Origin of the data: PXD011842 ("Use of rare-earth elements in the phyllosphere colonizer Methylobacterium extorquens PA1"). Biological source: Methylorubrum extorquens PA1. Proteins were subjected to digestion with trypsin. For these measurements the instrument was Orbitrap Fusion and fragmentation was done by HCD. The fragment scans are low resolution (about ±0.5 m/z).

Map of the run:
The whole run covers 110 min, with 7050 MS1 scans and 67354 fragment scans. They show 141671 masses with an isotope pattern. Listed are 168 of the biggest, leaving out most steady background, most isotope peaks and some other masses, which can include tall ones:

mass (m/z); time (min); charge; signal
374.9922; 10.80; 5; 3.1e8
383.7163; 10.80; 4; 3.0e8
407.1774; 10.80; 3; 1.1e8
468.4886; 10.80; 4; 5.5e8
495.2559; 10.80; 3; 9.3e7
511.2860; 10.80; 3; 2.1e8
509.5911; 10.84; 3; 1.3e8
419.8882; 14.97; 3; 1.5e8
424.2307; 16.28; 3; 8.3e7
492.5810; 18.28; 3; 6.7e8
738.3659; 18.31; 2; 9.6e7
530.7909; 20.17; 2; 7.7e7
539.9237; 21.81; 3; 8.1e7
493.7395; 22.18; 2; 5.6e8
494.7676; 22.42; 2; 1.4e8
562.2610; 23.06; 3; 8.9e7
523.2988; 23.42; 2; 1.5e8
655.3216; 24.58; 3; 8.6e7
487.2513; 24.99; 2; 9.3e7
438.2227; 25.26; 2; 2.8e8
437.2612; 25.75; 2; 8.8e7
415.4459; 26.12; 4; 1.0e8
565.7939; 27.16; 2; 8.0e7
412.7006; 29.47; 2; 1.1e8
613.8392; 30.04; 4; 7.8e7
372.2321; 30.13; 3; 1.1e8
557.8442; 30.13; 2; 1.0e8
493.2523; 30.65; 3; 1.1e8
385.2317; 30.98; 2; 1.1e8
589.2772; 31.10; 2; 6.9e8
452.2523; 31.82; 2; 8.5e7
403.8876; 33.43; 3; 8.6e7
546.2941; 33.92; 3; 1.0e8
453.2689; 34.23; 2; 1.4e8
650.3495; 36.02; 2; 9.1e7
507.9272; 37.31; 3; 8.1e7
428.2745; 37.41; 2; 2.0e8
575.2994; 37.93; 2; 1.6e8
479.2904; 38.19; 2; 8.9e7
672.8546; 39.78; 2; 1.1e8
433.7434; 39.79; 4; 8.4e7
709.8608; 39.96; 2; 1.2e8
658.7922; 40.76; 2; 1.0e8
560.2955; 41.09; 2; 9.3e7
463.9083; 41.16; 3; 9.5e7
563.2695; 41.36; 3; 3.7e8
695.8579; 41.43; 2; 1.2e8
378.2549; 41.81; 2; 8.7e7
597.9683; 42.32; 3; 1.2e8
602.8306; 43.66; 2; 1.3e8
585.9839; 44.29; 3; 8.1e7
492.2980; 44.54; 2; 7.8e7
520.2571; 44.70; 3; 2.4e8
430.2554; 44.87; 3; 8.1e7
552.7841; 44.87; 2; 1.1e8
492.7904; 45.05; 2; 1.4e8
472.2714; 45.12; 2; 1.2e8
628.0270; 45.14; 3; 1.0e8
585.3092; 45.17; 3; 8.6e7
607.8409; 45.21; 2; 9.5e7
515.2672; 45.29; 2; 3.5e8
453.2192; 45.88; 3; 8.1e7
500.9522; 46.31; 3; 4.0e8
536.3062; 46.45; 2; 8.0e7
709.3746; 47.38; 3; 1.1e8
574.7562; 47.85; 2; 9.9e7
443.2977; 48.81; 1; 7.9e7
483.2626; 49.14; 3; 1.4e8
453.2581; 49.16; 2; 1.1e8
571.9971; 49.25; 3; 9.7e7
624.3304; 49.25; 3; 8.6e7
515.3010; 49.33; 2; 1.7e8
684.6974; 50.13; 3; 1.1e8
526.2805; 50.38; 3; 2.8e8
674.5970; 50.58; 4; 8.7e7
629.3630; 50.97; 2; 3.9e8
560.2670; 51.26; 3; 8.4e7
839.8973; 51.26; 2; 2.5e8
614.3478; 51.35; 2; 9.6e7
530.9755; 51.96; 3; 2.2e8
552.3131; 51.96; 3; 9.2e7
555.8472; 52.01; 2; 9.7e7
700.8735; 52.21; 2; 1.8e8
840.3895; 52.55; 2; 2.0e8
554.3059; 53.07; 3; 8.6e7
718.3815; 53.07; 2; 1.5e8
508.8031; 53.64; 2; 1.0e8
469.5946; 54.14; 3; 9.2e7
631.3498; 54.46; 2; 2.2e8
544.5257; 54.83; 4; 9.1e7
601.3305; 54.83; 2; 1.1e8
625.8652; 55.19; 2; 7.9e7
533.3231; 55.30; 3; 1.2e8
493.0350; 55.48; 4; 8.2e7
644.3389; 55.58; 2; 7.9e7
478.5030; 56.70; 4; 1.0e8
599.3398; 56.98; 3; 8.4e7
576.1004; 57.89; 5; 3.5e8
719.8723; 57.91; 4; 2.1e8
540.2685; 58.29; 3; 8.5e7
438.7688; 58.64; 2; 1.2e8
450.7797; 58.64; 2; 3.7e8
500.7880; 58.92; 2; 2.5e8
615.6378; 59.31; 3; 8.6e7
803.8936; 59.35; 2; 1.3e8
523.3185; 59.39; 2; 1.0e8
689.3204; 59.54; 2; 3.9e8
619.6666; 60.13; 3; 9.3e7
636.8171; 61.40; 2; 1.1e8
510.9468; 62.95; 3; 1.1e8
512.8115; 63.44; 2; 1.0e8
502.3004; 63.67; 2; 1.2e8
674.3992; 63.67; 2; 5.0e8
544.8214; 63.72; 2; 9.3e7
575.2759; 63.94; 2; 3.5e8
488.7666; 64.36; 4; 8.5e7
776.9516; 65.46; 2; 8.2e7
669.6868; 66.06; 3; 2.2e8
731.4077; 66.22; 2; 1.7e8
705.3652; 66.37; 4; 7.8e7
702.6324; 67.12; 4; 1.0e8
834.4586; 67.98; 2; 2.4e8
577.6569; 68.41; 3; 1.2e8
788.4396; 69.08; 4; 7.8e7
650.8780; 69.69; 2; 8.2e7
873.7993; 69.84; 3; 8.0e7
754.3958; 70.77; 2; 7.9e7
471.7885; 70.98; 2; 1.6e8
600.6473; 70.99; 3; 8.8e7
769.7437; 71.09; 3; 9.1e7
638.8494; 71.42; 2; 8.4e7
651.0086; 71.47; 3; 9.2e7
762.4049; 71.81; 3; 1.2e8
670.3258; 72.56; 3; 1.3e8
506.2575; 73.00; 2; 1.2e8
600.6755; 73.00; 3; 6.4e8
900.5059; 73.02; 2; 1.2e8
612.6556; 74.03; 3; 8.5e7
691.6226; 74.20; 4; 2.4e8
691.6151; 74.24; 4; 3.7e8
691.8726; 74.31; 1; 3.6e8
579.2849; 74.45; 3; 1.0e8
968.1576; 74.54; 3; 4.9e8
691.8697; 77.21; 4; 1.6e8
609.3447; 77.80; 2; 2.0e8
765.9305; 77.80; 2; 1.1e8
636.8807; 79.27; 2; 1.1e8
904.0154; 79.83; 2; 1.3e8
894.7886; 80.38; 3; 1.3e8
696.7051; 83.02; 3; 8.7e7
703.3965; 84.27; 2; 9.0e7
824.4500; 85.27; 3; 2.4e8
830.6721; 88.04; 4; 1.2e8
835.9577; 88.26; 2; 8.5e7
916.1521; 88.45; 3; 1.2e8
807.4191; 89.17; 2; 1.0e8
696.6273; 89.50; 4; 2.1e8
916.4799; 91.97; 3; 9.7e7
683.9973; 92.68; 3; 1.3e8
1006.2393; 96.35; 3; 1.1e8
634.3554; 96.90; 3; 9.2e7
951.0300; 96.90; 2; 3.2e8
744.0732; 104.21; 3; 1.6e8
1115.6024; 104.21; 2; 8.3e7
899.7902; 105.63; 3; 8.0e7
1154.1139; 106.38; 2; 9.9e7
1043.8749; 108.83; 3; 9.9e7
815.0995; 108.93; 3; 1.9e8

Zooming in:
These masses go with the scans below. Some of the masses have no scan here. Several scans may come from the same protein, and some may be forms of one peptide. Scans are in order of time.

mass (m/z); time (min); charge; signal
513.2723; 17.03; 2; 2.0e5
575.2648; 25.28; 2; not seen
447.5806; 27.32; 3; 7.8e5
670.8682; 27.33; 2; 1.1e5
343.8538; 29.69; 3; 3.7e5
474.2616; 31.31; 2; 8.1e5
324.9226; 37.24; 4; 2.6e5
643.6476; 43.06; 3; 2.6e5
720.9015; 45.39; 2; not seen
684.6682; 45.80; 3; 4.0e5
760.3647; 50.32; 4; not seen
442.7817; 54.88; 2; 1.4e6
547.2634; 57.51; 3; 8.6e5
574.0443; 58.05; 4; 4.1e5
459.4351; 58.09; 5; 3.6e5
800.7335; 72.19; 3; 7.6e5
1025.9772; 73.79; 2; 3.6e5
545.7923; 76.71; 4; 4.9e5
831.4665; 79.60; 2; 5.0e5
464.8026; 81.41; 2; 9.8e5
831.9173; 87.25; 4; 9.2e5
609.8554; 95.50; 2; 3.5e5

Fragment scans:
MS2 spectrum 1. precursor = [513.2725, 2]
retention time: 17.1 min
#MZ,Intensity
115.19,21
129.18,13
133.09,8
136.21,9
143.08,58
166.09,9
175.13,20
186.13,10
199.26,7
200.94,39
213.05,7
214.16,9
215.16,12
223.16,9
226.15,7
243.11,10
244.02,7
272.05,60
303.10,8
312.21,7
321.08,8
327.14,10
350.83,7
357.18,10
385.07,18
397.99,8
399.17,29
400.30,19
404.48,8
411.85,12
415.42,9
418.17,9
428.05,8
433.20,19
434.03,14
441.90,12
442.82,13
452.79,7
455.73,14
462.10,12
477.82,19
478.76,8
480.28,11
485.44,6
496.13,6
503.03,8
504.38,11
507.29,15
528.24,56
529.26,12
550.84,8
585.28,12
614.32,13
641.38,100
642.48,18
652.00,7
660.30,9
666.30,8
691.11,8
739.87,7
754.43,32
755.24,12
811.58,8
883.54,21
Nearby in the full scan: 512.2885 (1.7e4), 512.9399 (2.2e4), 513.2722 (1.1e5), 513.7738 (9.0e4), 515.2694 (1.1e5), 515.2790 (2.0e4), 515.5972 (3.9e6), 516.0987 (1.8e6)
Putative peptide: AAEILESHR
Confidence: 0.99
Other contenders: none close
Protein: 4-alpha-glucanotransferase (KEC54_15260, A0AAX3W919, Methylorubrum extorquens)
Identified fragments: 115.19 [a2], 143.08 [b2], 175.13 [y1], 272.05 [b3], 312.21 [y2], 321.08 [y5++], 357.18 [a4], 385.07 [b4], 399.17 [y3], 477.82 [y8++], 480.28 [b5-H2O], 504.38 [prec-H2O++], 528.24 [y4], 529.26 [y4 13C], 641.38 [y5], 642.48 [y5 13C], 754.43 [y6], 755.24 [y6 13C], 883.54 [y7]

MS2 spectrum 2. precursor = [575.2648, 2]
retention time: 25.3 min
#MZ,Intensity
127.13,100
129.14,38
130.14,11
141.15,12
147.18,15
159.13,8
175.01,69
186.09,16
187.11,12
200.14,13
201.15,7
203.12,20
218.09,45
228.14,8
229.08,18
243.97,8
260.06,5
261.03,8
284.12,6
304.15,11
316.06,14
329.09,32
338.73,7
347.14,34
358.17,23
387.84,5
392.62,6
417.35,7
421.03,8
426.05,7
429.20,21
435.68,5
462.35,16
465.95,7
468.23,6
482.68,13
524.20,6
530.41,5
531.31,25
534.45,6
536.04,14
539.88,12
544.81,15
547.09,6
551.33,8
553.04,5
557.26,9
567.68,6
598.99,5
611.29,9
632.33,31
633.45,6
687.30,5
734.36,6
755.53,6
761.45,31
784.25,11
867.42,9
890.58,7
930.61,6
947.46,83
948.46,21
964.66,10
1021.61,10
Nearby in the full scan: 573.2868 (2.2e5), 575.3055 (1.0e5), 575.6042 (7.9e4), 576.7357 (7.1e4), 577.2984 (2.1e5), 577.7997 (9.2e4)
Putative peptide: AMGEETNLER
Confidence: 0.99
Other contenders: none close
Protein: 4-alpha-glucanotransferase (KEC54_15260, A0AAX3W919, Methylorubrum extorquens)
Identified fragments: 175.01 [a2 or y1], 186.09 [b2-NH3], 203.12 [b2], 260.06 [b3], 304.15 [y2], 417.35 [y3], 531.31 [y4], 539.88 [y9++], 632.33 [y5], 633.45 [y5 13C], 761.45 [y6], 890.58 [y7], 947.46 [y8], 948.46 [y8 13C]

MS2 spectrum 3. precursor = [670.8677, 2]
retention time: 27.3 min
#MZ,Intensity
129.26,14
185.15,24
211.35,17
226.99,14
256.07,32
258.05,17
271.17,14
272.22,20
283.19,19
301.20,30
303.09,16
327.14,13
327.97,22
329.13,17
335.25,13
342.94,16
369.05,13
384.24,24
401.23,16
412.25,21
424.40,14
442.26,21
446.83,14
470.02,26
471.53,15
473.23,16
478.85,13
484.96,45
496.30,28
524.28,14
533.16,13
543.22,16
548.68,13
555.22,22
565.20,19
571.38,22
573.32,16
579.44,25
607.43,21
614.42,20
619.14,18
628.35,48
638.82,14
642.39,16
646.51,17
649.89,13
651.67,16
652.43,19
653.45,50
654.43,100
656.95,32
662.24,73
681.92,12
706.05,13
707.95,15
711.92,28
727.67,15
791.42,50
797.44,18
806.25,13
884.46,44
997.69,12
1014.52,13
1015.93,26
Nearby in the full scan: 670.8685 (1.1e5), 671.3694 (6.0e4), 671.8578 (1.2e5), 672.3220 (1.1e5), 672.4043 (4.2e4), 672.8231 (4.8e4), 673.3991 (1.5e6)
Putative peptide: LAAALSAEERGPR
Confidence: 0.99
Other contenders: none close
Protein: 4-alpha-glucanotransferase (KEC54_15260, A0AAX3W919, Methylorubrum extorquens)
Identified fragments: 185.15 [b2], 256.07 [b3], 272.22 [y2], 327.14 [b4], 412.25 [a5], 484.96 [y4], 614.42 [y5], 662.24 [prec-H2O++], 797.44 [y7-NH3], 1014.52 [y9]

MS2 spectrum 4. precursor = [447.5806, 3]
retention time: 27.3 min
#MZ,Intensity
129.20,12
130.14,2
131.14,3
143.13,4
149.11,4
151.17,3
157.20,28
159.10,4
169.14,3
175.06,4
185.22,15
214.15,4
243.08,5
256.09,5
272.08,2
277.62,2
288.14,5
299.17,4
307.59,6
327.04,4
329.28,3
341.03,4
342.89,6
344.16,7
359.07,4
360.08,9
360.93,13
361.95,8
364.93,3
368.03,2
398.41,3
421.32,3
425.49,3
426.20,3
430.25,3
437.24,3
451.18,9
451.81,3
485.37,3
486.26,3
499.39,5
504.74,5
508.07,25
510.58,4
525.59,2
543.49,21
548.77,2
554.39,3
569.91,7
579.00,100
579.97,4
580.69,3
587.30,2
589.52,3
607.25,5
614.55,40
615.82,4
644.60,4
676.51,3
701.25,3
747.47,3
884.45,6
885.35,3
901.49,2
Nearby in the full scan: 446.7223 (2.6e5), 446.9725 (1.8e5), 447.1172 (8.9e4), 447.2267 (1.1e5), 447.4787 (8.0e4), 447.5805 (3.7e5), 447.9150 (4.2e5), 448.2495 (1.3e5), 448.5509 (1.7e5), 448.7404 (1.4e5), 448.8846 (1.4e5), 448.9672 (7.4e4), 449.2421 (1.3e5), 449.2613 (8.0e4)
Putative peptide: LAAALSAEERGPR
Confidence: 0.99
Other contenders: none close
Protein: 4-alpha-glucanotransferase (KEC54_15260, A0AAX3W919, Methylorubrum extorquens)
Identified fragments: 157.20 [a2 or y1-H2O], 175.06 [y1], 185.22 [b2], 329.28 [y3], 451.18 [y8++], 485.37 [y4], 508.07 [y9++], 543.49 [y10++], 579.00 [y11++], 614.55 [y5 or y12++], 901.49 [y8]

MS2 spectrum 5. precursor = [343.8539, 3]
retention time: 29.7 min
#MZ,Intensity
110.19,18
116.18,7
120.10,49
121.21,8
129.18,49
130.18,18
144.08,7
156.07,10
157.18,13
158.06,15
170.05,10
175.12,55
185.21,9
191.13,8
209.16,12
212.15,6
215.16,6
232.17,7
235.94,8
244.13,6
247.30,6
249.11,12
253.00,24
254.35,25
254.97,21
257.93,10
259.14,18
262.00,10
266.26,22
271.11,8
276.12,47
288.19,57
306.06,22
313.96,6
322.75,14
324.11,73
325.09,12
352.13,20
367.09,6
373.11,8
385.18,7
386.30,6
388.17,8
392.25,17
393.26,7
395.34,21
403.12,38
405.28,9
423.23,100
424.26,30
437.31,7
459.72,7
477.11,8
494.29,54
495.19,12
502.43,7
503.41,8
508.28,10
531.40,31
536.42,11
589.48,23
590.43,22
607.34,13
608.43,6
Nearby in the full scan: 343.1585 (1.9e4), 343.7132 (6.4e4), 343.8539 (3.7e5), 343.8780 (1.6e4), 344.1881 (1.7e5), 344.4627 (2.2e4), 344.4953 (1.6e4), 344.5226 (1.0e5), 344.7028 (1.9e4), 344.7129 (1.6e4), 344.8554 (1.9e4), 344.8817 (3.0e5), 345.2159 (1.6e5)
Putative peptide: ADHVIAFTR
Confidence: 0.99
Other contenders: none close
Protein: 4-alpha-glucanotransferase (KEC54_15260, A0AAX3W919, Methylorubrum extorquens)
Identified fragments: 110.19 [immonium H], 120.10 [immonium F], 158.06 [y1-NH3], 175.12 [y1], 259.14 [y2-NH3], 276.12 [y2], 324.11 [b3], 423.23 [y3 or b4], 494.29 [y4], 495.19 [y4 13C], 607.34 [y5 or b6]

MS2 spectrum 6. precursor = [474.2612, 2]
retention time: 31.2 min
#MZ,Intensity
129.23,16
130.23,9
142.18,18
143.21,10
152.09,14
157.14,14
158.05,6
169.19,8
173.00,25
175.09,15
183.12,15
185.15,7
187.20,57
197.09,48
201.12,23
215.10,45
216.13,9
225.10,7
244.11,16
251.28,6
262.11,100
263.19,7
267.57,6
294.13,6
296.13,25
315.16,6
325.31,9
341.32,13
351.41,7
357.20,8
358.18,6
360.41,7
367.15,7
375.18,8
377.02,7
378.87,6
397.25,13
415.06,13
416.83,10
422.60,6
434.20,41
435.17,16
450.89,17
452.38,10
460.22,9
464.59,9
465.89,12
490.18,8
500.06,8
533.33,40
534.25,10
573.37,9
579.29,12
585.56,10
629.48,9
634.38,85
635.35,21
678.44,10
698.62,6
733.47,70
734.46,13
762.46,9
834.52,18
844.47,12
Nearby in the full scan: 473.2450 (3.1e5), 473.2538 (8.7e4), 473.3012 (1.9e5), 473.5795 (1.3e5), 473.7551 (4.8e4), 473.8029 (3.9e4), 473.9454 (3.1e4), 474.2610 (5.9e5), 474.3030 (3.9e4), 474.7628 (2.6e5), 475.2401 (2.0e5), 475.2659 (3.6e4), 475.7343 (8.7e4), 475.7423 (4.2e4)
Putative peptide: LTVTVGDSR
Confidence: 0.99
Other contenders: none close
Protein: 4-alpha-glucanotransferase (KEC54_15260, A0AAX3W919, Methylorubrum extorquens)
Identified fragments: 157.14 [y1-H2O], 175.09 [y1], 187.20 [a2], 197.09 [b2-H2O], 215.10 [b2], 244.11 [y2-H2O], 262.11 [y2], 296.13 [b3-H2O], 367.15 [y7++], 377.02 [y3], 397.25 [b4-H2O], 415.06 [b4], 434.20 [y4], 435.17 [y4 13C], 533.33 [y5], 534.25 [y5 13C], 634.38 [y6], 635.35 [y6 13C], 733.47 [y7], 734.46 [y7 13C], 834.52 [y8]

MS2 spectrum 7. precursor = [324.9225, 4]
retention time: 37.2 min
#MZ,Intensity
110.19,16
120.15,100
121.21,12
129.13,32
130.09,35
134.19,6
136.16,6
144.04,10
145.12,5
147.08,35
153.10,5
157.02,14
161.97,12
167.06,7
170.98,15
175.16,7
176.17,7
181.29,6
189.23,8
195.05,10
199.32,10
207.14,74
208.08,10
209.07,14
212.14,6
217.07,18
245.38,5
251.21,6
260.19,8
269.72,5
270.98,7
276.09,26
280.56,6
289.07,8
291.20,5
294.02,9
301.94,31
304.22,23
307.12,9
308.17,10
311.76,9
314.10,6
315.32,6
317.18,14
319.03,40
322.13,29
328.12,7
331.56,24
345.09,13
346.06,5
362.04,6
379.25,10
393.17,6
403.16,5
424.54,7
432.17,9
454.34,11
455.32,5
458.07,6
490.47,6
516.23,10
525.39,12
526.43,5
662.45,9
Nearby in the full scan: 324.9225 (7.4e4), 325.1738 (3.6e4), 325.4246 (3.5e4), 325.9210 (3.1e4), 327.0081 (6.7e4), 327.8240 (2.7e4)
Putative peptide: SFTDALHAHGLK
Confidence: 0.95
Other contenders: none close
Protein: 4-alpha-glucanotransferase (KEC54_15260, A0AAX3W919, Methylorubrum extorquens)
Identified fragments: 110.19 [immonium H], 120.15 [immonium F], 129.13 [y1-H2O], 147.08 [y1], 207.14 [a2], 217.07 [b2-H2O], 260.19 [y2], 308.17 [a3], 317.18 [y3], 331.56 [y6++], 454.34 [y4], 525.39 [y5], 526.43 [y5 13C], 662.45 [y6]

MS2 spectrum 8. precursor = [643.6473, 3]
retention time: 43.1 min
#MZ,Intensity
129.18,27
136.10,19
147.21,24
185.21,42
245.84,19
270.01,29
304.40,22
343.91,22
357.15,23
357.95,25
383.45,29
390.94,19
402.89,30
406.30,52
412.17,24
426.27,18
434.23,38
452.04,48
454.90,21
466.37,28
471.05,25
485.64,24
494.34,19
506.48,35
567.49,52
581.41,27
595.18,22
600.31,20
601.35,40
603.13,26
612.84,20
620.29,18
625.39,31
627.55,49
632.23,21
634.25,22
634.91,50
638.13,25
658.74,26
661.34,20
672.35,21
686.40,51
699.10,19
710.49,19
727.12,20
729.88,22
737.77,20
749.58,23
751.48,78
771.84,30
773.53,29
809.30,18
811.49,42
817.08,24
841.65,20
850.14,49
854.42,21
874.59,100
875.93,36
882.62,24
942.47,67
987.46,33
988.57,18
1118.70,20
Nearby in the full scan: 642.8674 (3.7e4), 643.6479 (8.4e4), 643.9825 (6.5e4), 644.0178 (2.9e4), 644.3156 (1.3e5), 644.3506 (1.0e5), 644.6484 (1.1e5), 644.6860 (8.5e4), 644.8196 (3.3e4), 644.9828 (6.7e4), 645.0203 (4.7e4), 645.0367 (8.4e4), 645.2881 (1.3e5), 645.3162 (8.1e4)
Putative peptide: ARDWPNAMITTATHDTK
Confidence: 0.98
Other contenders: none close
Protein: 4-alpha-glucanotransferase (KEC54_15260, A0AAX3W919, Methylorubrum extorquens)
Identified fragments: 129.18 [y1-H2O], 147.21 [y1], 406.30 [b7++], 494.34 [y9++], 595.18 [b16+++ or y11++], 601.35 [y5], 620.29 [y16+++ or b11-H2O++], 672.35 [y6], 773.53 [y7], 811.49 [b7], 841.65 [b15++], 874.59 [y8], 942.47 [b8], 987.46 [y9], 988.57 [y9 13C], 1118.70 [y10]

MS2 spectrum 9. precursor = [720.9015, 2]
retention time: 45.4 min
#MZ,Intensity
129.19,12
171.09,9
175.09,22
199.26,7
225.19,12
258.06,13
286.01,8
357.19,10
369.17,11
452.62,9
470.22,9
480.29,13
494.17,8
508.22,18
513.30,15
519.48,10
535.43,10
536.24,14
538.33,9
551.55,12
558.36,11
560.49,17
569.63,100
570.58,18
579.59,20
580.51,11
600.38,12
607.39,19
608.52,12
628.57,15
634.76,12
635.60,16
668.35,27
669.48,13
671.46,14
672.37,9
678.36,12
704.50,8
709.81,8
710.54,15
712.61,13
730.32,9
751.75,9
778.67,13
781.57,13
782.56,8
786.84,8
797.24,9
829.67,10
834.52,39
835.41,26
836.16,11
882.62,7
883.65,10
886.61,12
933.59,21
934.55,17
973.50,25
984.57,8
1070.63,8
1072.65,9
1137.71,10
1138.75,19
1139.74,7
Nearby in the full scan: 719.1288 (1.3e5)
Putative peptide: LGISHVYASPLQR
Confidence: 0.99
Other contenders: none close
Protein: 4-alpha-glucanotransferase (KEC54_15260, A0AAX3W919, Methylorubrum extorquens)
Identified fragments: 171.09 [b2], 175.09 [y1], 480.29 [a5], 508.22 [b5], 513.30 [y4], 569.63 [b11++], 579.59 [y10++], 600.38 [y5], 607.39 [b6], 671.46 [y6], 834.52 [y7], 835.41 [y7 13C], 933.59 [y8], 1070.63 [y9], 1138.75 [b11]

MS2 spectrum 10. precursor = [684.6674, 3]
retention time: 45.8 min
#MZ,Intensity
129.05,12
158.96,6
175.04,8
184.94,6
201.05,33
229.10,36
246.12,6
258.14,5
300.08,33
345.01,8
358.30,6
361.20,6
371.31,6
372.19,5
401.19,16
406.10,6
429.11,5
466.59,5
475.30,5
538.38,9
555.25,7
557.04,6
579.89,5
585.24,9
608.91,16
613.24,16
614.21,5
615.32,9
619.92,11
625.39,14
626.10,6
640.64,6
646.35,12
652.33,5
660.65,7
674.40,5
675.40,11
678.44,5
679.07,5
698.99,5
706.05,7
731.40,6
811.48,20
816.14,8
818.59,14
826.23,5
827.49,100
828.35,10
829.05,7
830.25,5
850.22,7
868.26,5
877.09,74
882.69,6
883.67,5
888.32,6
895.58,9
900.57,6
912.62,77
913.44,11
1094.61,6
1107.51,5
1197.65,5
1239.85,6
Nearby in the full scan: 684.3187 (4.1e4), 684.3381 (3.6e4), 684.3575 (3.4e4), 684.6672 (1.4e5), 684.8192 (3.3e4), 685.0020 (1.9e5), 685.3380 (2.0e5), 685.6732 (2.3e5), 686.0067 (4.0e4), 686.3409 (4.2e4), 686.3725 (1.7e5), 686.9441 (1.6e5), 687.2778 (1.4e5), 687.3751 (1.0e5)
Putative peptide: DLAVGADRGGSEIWSHPER
Confidence: 0.99
Other contenders: none close
Protein: 4-alpha-glucanotransferase (KEC54_15260, A0AAX3W919, Methylorubrum extorquens)
Identified fragments: 175.04 [y1], 201.05 [a2 or y3++], 229.10 [b2], 300.08 [b3], 401.19 [y3], 538.38 [y4], 585.24 [y16+++], 608.91 [y17+++], 625.39 [y5], 646.35 [y18+++], 811.48 [y6], 818.59 [y15-H2O++], 827.49 [y15++], 877.09 [y16++], 912.62 [y17++ or b10], 1197.65 [y10]

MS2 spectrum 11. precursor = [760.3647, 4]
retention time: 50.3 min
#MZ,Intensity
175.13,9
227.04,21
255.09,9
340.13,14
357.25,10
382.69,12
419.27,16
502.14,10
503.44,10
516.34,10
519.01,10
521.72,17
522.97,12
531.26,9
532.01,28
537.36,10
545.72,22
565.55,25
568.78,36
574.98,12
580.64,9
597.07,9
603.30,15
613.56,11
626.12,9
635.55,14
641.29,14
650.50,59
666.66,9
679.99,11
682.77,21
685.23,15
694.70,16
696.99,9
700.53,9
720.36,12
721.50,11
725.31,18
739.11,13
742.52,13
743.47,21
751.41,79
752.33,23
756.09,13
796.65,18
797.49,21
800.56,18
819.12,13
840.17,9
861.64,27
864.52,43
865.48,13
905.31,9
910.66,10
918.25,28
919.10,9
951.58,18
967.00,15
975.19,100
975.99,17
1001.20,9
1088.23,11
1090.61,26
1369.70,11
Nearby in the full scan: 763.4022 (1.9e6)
Putative peptide: ARPGSTHGYDIVDHSQINPEIGGEEGFR
Confidence: 0.99
Other contenders: none close
Protein: 4-alpha-glucanotransferase (KEC54_15260, A0AAX3W919, Methylorubrum extorquens)
Identified fragments: 175.13 [y1], 521.72 [b10++], 574.98 [b16+++], 650.50 [b18+++], 666.66 [y18+++], 751.41 [y7], 752.33 [y7 13C], 756.09 [prec-H2O++++], 797.49 [b15++], 861.64 [b16++], 864.52 [y8], 865.48 [y8 13C], 918.25 [b17++], 975.19 [b18++], 1088.23 [b20++], 1090.61 [y10], 1369.70 [b13]

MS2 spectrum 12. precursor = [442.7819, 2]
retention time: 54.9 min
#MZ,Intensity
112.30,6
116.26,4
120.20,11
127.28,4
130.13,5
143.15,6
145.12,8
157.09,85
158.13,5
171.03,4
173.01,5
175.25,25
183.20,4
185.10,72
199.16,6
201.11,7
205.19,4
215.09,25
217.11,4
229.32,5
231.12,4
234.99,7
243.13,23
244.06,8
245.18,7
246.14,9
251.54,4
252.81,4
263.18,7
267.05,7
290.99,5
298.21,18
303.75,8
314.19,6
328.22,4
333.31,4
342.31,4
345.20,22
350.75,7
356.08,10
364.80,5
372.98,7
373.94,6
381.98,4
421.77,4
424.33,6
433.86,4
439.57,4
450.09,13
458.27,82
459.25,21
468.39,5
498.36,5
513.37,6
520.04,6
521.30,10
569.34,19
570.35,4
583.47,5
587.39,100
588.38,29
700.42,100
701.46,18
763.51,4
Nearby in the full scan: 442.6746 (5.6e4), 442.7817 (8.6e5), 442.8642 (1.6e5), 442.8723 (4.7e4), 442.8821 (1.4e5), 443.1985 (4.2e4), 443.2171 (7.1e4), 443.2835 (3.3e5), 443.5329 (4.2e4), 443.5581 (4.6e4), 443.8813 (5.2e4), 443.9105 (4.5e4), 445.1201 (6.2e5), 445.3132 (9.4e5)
Putative peptide: ALIEIVAR
Confidence: 0.99
Other contenders: none close
Protein: 4-alpha-glucanotransferase (KEC54_15260, A0AAX3W919, Methylorubrum extorquens)
Identified fragments: 157.09 [a2], 175.25 [y1], 185.10 [b2], 246.14 [y2], 298.21 [b3], 328.22 [y3-NH3], 345.20 [y3], 458.27 [y4], 459.25 [y4 13C], 569.34 [y5-H2O], 587.39 [y5], 588.38 [y5 13C], 700.42 [y6], 701.46 [y6 13C]

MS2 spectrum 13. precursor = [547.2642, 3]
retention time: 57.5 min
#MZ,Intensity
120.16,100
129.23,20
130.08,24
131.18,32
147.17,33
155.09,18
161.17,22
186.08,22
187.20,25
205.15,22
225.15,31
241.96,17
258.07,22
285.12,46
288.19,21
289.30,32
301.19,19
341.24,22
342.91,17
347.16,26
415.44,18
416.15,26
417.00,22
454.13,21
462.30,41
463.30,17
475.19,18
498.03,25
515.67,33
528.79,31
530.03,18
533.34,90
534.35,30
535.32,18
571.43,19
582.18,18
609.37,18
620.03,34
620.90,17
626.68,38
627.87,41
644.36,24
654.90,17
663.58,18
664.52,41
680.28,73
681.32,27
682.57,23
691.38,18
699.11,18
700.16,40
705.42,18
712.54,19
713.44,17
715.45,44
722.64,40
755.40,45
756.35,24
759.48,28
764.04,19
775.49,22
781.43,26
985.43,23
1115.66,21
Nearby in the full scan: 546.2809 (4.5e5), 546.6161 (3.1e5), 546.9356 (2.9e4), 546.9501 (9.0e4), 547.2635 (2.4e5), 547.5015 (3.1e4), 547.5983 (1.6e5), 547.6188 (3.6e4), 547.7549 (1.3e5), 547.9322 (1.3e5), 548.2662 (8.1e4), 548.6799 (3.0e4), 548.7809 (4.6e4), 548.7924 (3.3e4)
Putative peptide: LQFHEGFTFADAEK
Confidence: 0.99
Other contenders: none close
Protein: 4-alpha-glucanotransferase (KEC54_15260, A0AAX3W919, Methylorubrum extorquens)
Identified fragments: 120.16 [immonium F], 147.17 [y1], 225.15 [b2-NH3], 347.16 [y3], 462.30 [y4], 463.30 [y4 13C], 533.34 [y5], 534.35 [y5 13C], 626.68 [y11++], 680.28 [y6], 681.32 [y6 13C], 700.16 [y12++], 712.54 [b6], 764.04 [y13++], 781.43 [y7], 985.43 [y9]

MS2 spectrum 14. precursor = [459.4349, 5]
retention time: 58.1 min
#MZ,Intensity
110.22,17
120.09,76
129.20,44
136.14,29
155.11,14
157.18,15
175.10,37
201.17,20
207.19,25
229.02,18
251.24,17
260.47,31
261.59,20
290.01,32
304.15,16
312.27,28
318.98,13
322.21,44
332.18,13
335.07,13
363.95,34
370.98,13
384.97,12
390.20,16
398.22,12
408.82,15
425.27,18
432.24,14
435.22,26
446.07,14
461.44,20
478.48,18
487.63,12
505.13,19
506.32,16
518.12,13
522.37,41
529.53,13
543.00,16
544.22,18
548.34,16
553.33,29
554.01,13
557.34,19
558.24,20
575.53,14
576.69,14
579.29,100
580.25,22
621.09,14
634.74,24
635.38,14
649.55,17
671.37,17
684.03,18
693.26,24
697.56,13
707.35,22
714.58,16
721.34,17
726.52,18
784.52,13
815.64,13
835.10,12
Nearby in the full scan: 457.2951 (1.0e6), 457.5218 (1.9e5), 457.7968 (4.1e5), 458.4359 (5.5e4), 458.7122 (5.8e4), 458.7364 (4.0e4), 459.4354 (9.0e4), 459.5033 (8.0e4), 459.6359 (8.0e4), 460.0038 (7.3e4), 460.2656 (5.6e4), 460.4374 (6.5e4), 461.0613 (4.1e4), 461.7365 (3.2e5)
Putative peptide: ALHLLN[Deamidated]GNRDYPDSFGPLHR
Confidence: 0.90
Other contenders: ALHLLNGN[Deamidated]RDYPDSFGPLHR (prob. 0.05)
The peaks do not settle the modification site.
Protein: 4-alpha-glucanotransferase (KEC54_15260, A0AAX3W919, Methylorubrum extorquens)
Identified fragments (top candidate): 110.22 [immonium H], 120.09 [immonium F], 136.14 [immonium Y], 157.18 [a2 or y1-H2O], 175.10 [y1], 304.15 [b3-H2O], 312.27 [y2], 322.21 [b3], 332.18 [b6++], 363.95 [y6++], 425.27 [y3], 435.22 [b4], 522.37 [y4], 548.34 [b5], 553.33 [b10++], 579.29 [y5], 580.25 [y5 13C], 634.74 [b11++], 726.52 [y6], 784.52 [b14++]

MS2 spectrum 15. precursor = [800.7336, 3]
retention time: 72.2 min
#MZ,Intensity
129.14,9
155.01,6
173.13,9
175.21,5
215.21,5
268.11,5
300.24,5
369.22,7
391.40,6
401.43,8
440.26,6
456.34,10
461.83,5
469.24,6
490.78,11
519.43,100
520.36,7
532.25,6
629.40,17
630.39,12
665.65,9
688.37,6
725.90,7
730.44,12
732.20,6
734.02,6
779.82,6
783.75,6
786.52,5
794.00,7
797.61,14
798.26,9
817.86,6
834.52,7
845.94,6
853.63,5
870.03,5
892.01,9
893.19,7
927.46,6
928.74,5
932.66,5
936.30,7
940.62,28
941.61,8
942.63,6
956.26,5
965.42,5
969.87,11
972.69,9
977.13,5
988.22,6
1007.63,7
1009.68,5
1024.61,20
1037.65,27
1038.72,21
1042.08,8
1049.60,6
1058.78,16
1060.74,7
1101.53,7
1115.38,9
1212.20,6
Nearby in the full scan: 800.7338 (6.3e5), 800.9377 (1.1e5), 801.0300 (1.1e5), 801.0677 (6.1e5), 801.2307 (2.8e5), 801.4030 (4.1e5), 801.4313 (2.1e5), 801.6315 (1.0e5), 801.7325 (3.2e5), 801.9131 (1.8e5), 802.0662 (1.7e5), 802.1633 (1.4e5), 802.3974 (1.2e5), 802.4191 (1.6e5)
Putative peptide: ATLTASEEGAGFDLPPLTPGYHR
Confidence: 0.90
Other contenders: none close
Protein: 4-alpha-glucanotransferase (KEC54_15260, A0AAX3W919, Methylorubrum extorquens)
Identified fragments: 173.13 [b2], 175.21 [y1], 369.22 [b4-H2O], 440.26 [b5-H2O], 490.78 [y13+++], 519.43 [y9++], 532.25 [y4], 629.40 [y5], 730.44 [y6], 928.74 [y17++], 940.62 [y8], 941.61 [y8 13C], 1007.63 [y19++], 1037.65 [y9], 1038.72 [y9 13C]

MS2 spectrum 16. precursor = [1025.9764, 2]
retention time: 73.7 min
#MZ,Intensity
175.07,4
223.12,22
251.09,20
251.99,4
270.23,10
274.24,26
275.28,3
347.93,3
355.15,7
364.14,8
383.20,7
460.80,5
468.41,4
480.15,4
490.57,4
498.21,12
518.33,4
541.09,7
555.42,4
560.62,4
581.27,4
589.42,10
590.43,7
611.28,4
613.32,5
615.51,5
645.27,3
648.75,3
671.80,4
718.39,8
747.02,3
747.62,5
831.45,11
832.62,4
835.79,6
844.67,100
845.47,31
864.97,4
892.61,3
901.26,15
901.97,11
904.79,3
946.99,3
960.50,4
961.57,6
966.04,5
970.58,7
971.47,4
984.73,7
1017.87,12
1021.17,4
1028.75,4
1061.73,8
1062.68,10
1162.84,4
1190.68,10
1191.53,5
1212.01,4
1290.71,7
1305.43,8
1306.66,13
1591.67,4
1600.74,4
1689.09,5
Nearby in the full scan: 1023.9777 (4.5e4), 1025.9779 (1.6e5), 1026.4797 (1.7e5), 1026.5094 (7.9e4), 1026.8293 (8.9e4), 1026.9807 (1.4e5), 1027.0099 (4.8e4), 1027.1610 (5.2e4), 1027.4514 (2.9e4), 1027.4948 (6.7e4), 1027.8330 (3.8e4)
Putative peptide: SYLPGDLDETEIEAEDVR
Confidence: 0.99
Other contenders: none close
Protein: 4-alpha-glucanotransferase (KEC54_15260, A0AAX3W919, Methylorubrum extorquens)
Identified fragments: 175.07 [y1], 223.12 [a2], 251.09 [b2], 274.24 [y2], 364.14 [b3], 589.42 [y5], 615.51 [b6-H2O], 831.45 [y7], 832.62 [y7 13C], 844.67 [y15++], 901.26 [y16++], 960.50 [y8], 1017.87 [prec-NH3++], 1061.73 [y9], 1190.68 [y10], 1191.53 [y10 13C]

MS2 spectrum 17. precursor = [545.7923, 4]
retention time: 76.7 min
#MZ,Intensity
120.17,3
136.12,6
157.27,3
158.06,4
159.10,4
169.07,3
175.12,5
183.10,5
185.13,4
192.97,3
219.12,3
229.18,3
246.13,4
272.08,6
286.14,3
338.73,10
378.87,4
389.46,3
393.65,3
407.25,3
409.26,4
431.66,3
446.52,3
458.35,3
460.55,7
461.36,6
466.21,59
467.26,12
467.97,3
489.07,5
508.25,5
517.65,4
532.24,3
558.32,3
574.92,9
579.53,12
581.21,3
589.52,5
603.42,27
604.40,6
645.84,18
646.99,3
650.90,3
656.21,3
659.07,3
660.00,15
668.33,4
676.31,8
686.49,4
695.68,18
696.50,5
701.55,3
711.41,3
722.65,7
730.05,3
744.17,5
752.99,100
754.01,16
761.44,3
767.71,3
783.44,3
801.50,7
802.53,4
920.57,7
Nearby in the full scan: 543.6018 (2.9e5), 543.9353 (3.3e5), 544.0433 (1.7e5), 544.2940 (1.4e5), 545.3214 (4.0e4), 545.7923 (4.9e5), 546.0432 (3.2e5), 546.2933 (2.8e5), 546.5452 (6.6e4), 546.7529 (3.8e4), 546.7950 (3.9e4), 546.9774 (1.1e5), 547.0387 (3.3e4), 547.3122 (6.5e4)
Putative peptide: IDGLRIDHIDGLADPLGYAR
Confidence: 0.99
Other contenders: none close
Protein: 4-alpha-glucanotransferase (KEC54_15260, A0AAX3W919, Methylorubrum extorquens)
Identified fragments: 136.12 [immonium Y], 175.12 [y1], 246.13 [y2], 286.14 [b3], 338.73 [y6++], 409.26 [y3], 466.21 [y4], 467.26 [y4 13C], 579.53 [y5], 603.42 [b11++], 660.00 [b12++], 668.33 [b6], 676.31 [y6], 695.68 [b13++], 752.99 [b14++], 783.44 [b7], 920.57 [b8]

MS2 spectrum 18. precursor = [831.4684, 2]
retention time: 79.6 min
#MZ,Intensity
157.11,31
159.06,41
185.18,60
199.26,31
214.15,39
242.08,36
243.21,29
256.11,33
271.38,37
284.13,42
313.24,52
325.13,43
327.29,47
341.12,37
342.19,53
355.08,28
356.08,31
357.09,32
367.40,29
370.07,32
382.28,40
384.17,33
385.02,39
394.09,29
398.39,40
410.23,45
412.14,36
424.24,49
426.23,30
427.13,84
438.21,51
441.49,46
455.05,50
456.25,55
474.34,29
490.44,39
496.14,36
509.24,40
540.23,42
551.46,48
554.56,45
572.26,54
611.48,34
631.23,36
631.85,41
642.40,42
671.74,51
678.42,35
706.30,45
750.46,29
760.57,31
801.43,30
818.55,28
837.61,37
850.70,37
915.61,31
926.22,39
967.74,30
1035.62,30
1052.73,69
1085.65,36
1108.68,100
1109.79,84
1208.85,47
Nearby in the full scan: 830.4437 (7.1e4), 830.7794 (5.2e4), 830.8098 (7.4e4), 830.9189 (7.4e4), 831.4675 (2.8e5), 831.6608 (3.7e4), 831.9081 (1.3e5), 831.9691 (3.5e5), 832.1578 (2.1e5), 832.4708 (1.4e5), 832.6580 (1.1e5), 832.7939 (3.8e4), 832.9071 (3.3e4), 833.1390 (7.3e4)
Putative peptide: ALQAAVGPGFYIVVEK
Confidence: 0.99
Other contenders: none close
Protein: 4-alpha-glucanotransferase (KEC54_15260, A0AAX3W919, Methylorubrum extorquens)
Identified fragments: 157.11 [a2], 185.18 [b2], 313.24 [b3], 384.17 [b4], 474.34 [y4], 611.48 [b7], 750.46 [y6], 1108.68 [y10], 1109.79 [y10 13C]

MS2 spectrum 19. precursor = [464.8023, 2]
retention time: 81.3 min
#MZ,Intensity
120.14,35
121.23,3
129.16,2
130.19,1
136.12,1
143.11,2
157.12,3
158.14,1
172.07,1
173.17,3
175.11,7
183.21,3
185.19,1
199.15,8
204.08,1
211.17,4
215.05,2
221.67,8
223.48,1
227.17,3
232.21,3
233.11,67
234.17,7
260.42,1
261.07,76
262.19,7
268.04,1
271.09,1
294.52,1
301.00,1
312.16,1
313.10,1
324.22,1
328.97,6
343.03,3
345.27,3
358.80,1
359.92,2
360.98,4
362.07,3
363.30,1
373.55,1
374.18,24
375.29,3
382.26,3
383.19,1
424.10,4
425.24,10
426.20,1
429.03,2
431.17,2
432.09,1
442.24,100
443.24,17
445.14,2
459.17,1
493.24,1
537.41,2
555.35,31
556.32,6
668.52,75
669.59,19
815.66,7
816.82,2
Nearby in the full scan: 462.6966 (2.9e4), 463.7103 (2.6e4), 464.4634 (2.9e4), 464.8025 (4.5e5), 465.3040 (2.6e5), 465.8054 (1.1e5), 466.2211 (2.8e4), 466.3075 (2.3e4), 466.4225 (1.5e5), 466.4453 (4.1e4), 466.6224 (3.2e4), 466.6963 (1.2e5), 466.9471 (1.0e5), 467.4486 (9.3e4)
Putative peptide: LFLIPLGR
Confidence: 0.99
Other contenders: none close
Protein: 4-alpha-glucanotransferase (KEC54_15260, A0AAX3W919, Methylorubrum extorquens)
Identified fragments: 120.14 [immonium F], 157.12 [y1-H2O], 175.11 [y1], 221.67 [y4++], 232.21 [y2], 233.11 [a2], 261.07 [b2], 345.27 [y3], 374.18 [b3], 375.29 [b3 13C], 425.24 [y4-NH3], 426.20 [y4-NH3 13C], 442.24 [y4], 443.24 [y4 13C], 555.35 [y5], 556.32 [y5 13C], 668.52 [y6], 669.59 [y6 13C], 815.66 [y7], 816.82 [y7 13C]

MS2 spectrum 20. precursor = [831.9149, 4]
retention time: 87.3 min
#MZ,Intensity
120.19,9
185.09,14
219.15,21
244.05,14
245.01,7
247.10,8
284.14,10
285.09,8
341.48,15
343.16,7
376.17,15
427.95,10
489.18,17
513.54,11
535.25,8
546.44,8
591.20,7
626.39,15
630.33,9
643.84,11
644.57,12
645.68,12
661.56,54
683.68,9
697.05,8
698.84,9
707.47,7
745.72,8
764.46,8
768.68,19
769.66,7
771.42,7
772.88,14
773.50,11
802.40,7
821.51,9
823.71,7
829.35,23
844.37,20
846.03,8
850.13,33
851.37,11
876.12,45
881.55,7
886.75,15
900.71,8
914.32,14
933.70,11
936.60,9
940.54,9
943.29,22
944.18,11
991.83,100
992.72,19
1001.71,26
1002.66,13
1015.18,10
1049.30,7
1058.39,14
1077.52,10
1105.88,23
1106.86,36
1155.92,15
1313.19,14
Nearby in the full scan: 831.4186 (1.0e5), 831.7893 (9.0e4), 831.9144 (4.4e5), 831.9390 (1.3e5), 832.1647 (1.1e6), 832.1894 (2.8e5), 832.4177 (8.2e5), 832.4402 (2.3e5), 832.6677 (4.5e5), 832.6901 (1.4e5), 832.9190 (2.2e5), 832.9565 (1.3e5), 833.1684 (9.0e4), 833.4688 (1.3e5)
Putative peptide: FVELLGLNEVGGDPGEYGLDAEHFHALQAAR
Confidence: 0.99
Other contenders: none close
Protein: 4-alpha-glucanotransferase (KEC54_15260, A0AAX3W919, Methylorubrum extorquens)
Identified fragments: 120.19 [immonium F], 219.15 [a2], 247.10 [b2], 376.17 [b3], 489.18 [b4], 661.56 [y18+++], 683.68 [y12++], 768.68 [y14++], 850.13 [y15++], 886.75 [b8 or b17-H2O++], 943.29 [y17++], 991.83 [y18++], 1049.30 [y19++], 1077.52 [y20++], 1155.92 [y22++]

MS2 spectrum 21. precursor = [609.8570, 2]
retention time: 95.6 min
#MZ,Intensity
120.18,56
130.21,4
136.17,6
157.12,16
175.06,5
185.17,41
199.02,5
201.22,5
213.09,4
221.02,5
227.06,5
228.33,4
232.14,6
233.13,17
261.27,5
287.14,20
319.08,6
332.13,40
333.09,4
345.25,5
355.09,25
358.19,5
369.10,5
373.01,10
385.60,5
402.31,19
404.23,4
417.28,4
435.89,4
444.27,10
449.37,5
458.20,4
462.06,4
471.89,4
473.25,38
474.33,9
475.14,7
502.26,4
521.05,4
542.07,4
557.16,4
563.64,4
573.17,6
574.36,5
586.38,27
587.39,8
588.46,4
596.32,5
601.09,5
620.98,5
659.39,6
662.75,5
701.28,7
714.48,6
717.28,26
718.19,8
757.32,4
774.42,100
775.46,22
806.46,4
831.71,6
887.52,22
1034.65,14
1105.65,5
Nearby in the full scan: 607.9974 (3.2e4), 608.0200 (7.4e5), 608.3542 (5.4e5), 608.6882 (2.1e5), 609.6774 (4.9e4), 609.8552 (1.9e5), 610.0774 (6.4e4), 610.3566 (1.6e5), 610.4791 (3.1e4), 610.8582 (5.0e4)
Putative peptide: LAFLGMIAGLGR
Confidence: 0.99
Other contenders: none close
Protein: 4-alpha-glucanotransferase (KEC54_15260, A0AAX3W919, Methylorubrum extorquens)
Identified fragments: 120.18 [immonium F], 157.12 [a2 or y1-H2O], 175.06 [y1], 185.17 [b2], 232.14 [y2], 332.13 [b3], 345.25 [y3], 402.31 [y4], 417.28 [a4], 444.27 [y9++], 473.25 [y5], 502.26 [b5], 586.38 [y6], 587.39 [y6 13C], 717.28 [y7], 718.19 [y7 13C], 757.32 [y8-NH3], 774.42 [y8], 775.46 [y8 13C], 887.52 [y9], 1034.65 [y10], 1105.65 [y11]

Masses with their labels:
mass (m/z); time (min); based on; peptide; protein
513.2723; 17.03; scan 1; AAEILESHR; 4-alpha-glucanotransferase (A0AAX3W919)
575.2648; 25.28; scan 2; AMGEETNLER; 4-alpha-glucanotransferase (A0AAX3W919)
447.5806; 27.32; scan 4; LAAALSAEERGPR; 4-alpha-glucanotransferase (A0AAX3W919)
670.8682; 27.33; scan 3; LAAALSAEERGPR; 4-alpha-glucanotransferase (A0AAX3W919)
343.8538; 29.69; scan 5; ADHVIAFTR; 4-alpha-glucanotransferase (A0AAX3W919)
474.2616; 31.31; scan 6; LTVTVGDSR; 4-alpha-glucanotransferase (A0AAX3W919)
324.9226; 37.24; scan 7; SFTDALHAHGLK; 4-alpha-glucanotransferase (A0AAX3W919)
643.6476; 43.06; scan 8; ARDWPNAMITTATHDTK; 4-alpha-glucanotransferase (A0AAX3W919)
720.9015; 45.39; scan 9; LGISHVYASPLQR; 4-alpha-glucanotransferase (A0AAX3W919)
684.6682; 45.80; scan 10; DLAVGADRGGSEIWSHPER; 4-alpha-glucanotransferase (A0AAX3W919)
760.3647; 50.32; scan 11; ARPGSTHGYDIVDHSQINPEIGGEEGFR; 4-alpha-glucanotransferase (A0AAX3W919)
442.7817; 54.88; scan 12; ALIEIVAR; 4-alpha-glucanotransferase (A0AAX3W919)
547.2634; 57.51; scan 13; LQFHEGFTFADAEK; 4-alpha-glucanotransferase (A0AAX3W919)
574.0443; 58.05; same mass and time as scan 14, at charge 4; ALHLLN[Deamidated]GNRDYPDSFGPLHR (site uncertain); 4-alpha-glucanotransferase (A0AAX3W919)
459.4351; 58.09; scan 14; ALHLLN[Deamidated]GNRDYPDSFGPLHR (site uncertain); 4-alpha-glucanotransferase (A0AAX3W919)
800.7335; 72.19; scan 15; ATLTASEEGAGFDLPPLTPGYHR; 4-alpha-glucanotransferase (A0AAX3W919)
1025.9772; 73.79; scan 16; SYLPGDLDETEIEAEDVR; 4-alpha-glucanotransferase (A0AAX3W919)
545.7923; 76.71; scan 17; IDGLRIDHIDGLADPLGYAR; 4-alpha-glucanotransferase (A0AAX3W919)
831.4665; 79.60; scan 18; ALQAAVGPGFYIVVEK; 4-alpha-glucanotransferase (A0AAX3W919)
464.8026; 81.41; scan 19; LFLIPLGR; 4-alpha-glucanotransferase (A0AAX3W919)
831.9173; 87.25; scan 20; FVELLGLNEVGGDPGEYGLDAEHFHALQAAR; 4-alpha-glucanotransferase (A0AAX3W919)
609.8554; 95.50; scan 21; LAFLGMIAGLGR; 4-alpha-glucanotransferase (A0AAX3W919)

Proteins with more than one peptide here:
- Scans 1, 2, 3, 4, 5, 6, 7, 8, 9, 10, 11, 12, 13, 14, 15, 16, 17, 18, 19, 20 and 21: 20 peptides of 4-alpha-glucanotransferase (KEC54_15260, A0AAX3W919, Methylorubrum extorquens). These scans cover residues 115-146, 255-263, 396-414, 478-485, 694-706, 723-736, 744-796, 921-930, 962-981, 1038-1073, 1173-1180, 1186-1203, 1275-1322, 1454-1465 and 1559-1567 of its 1646 residues.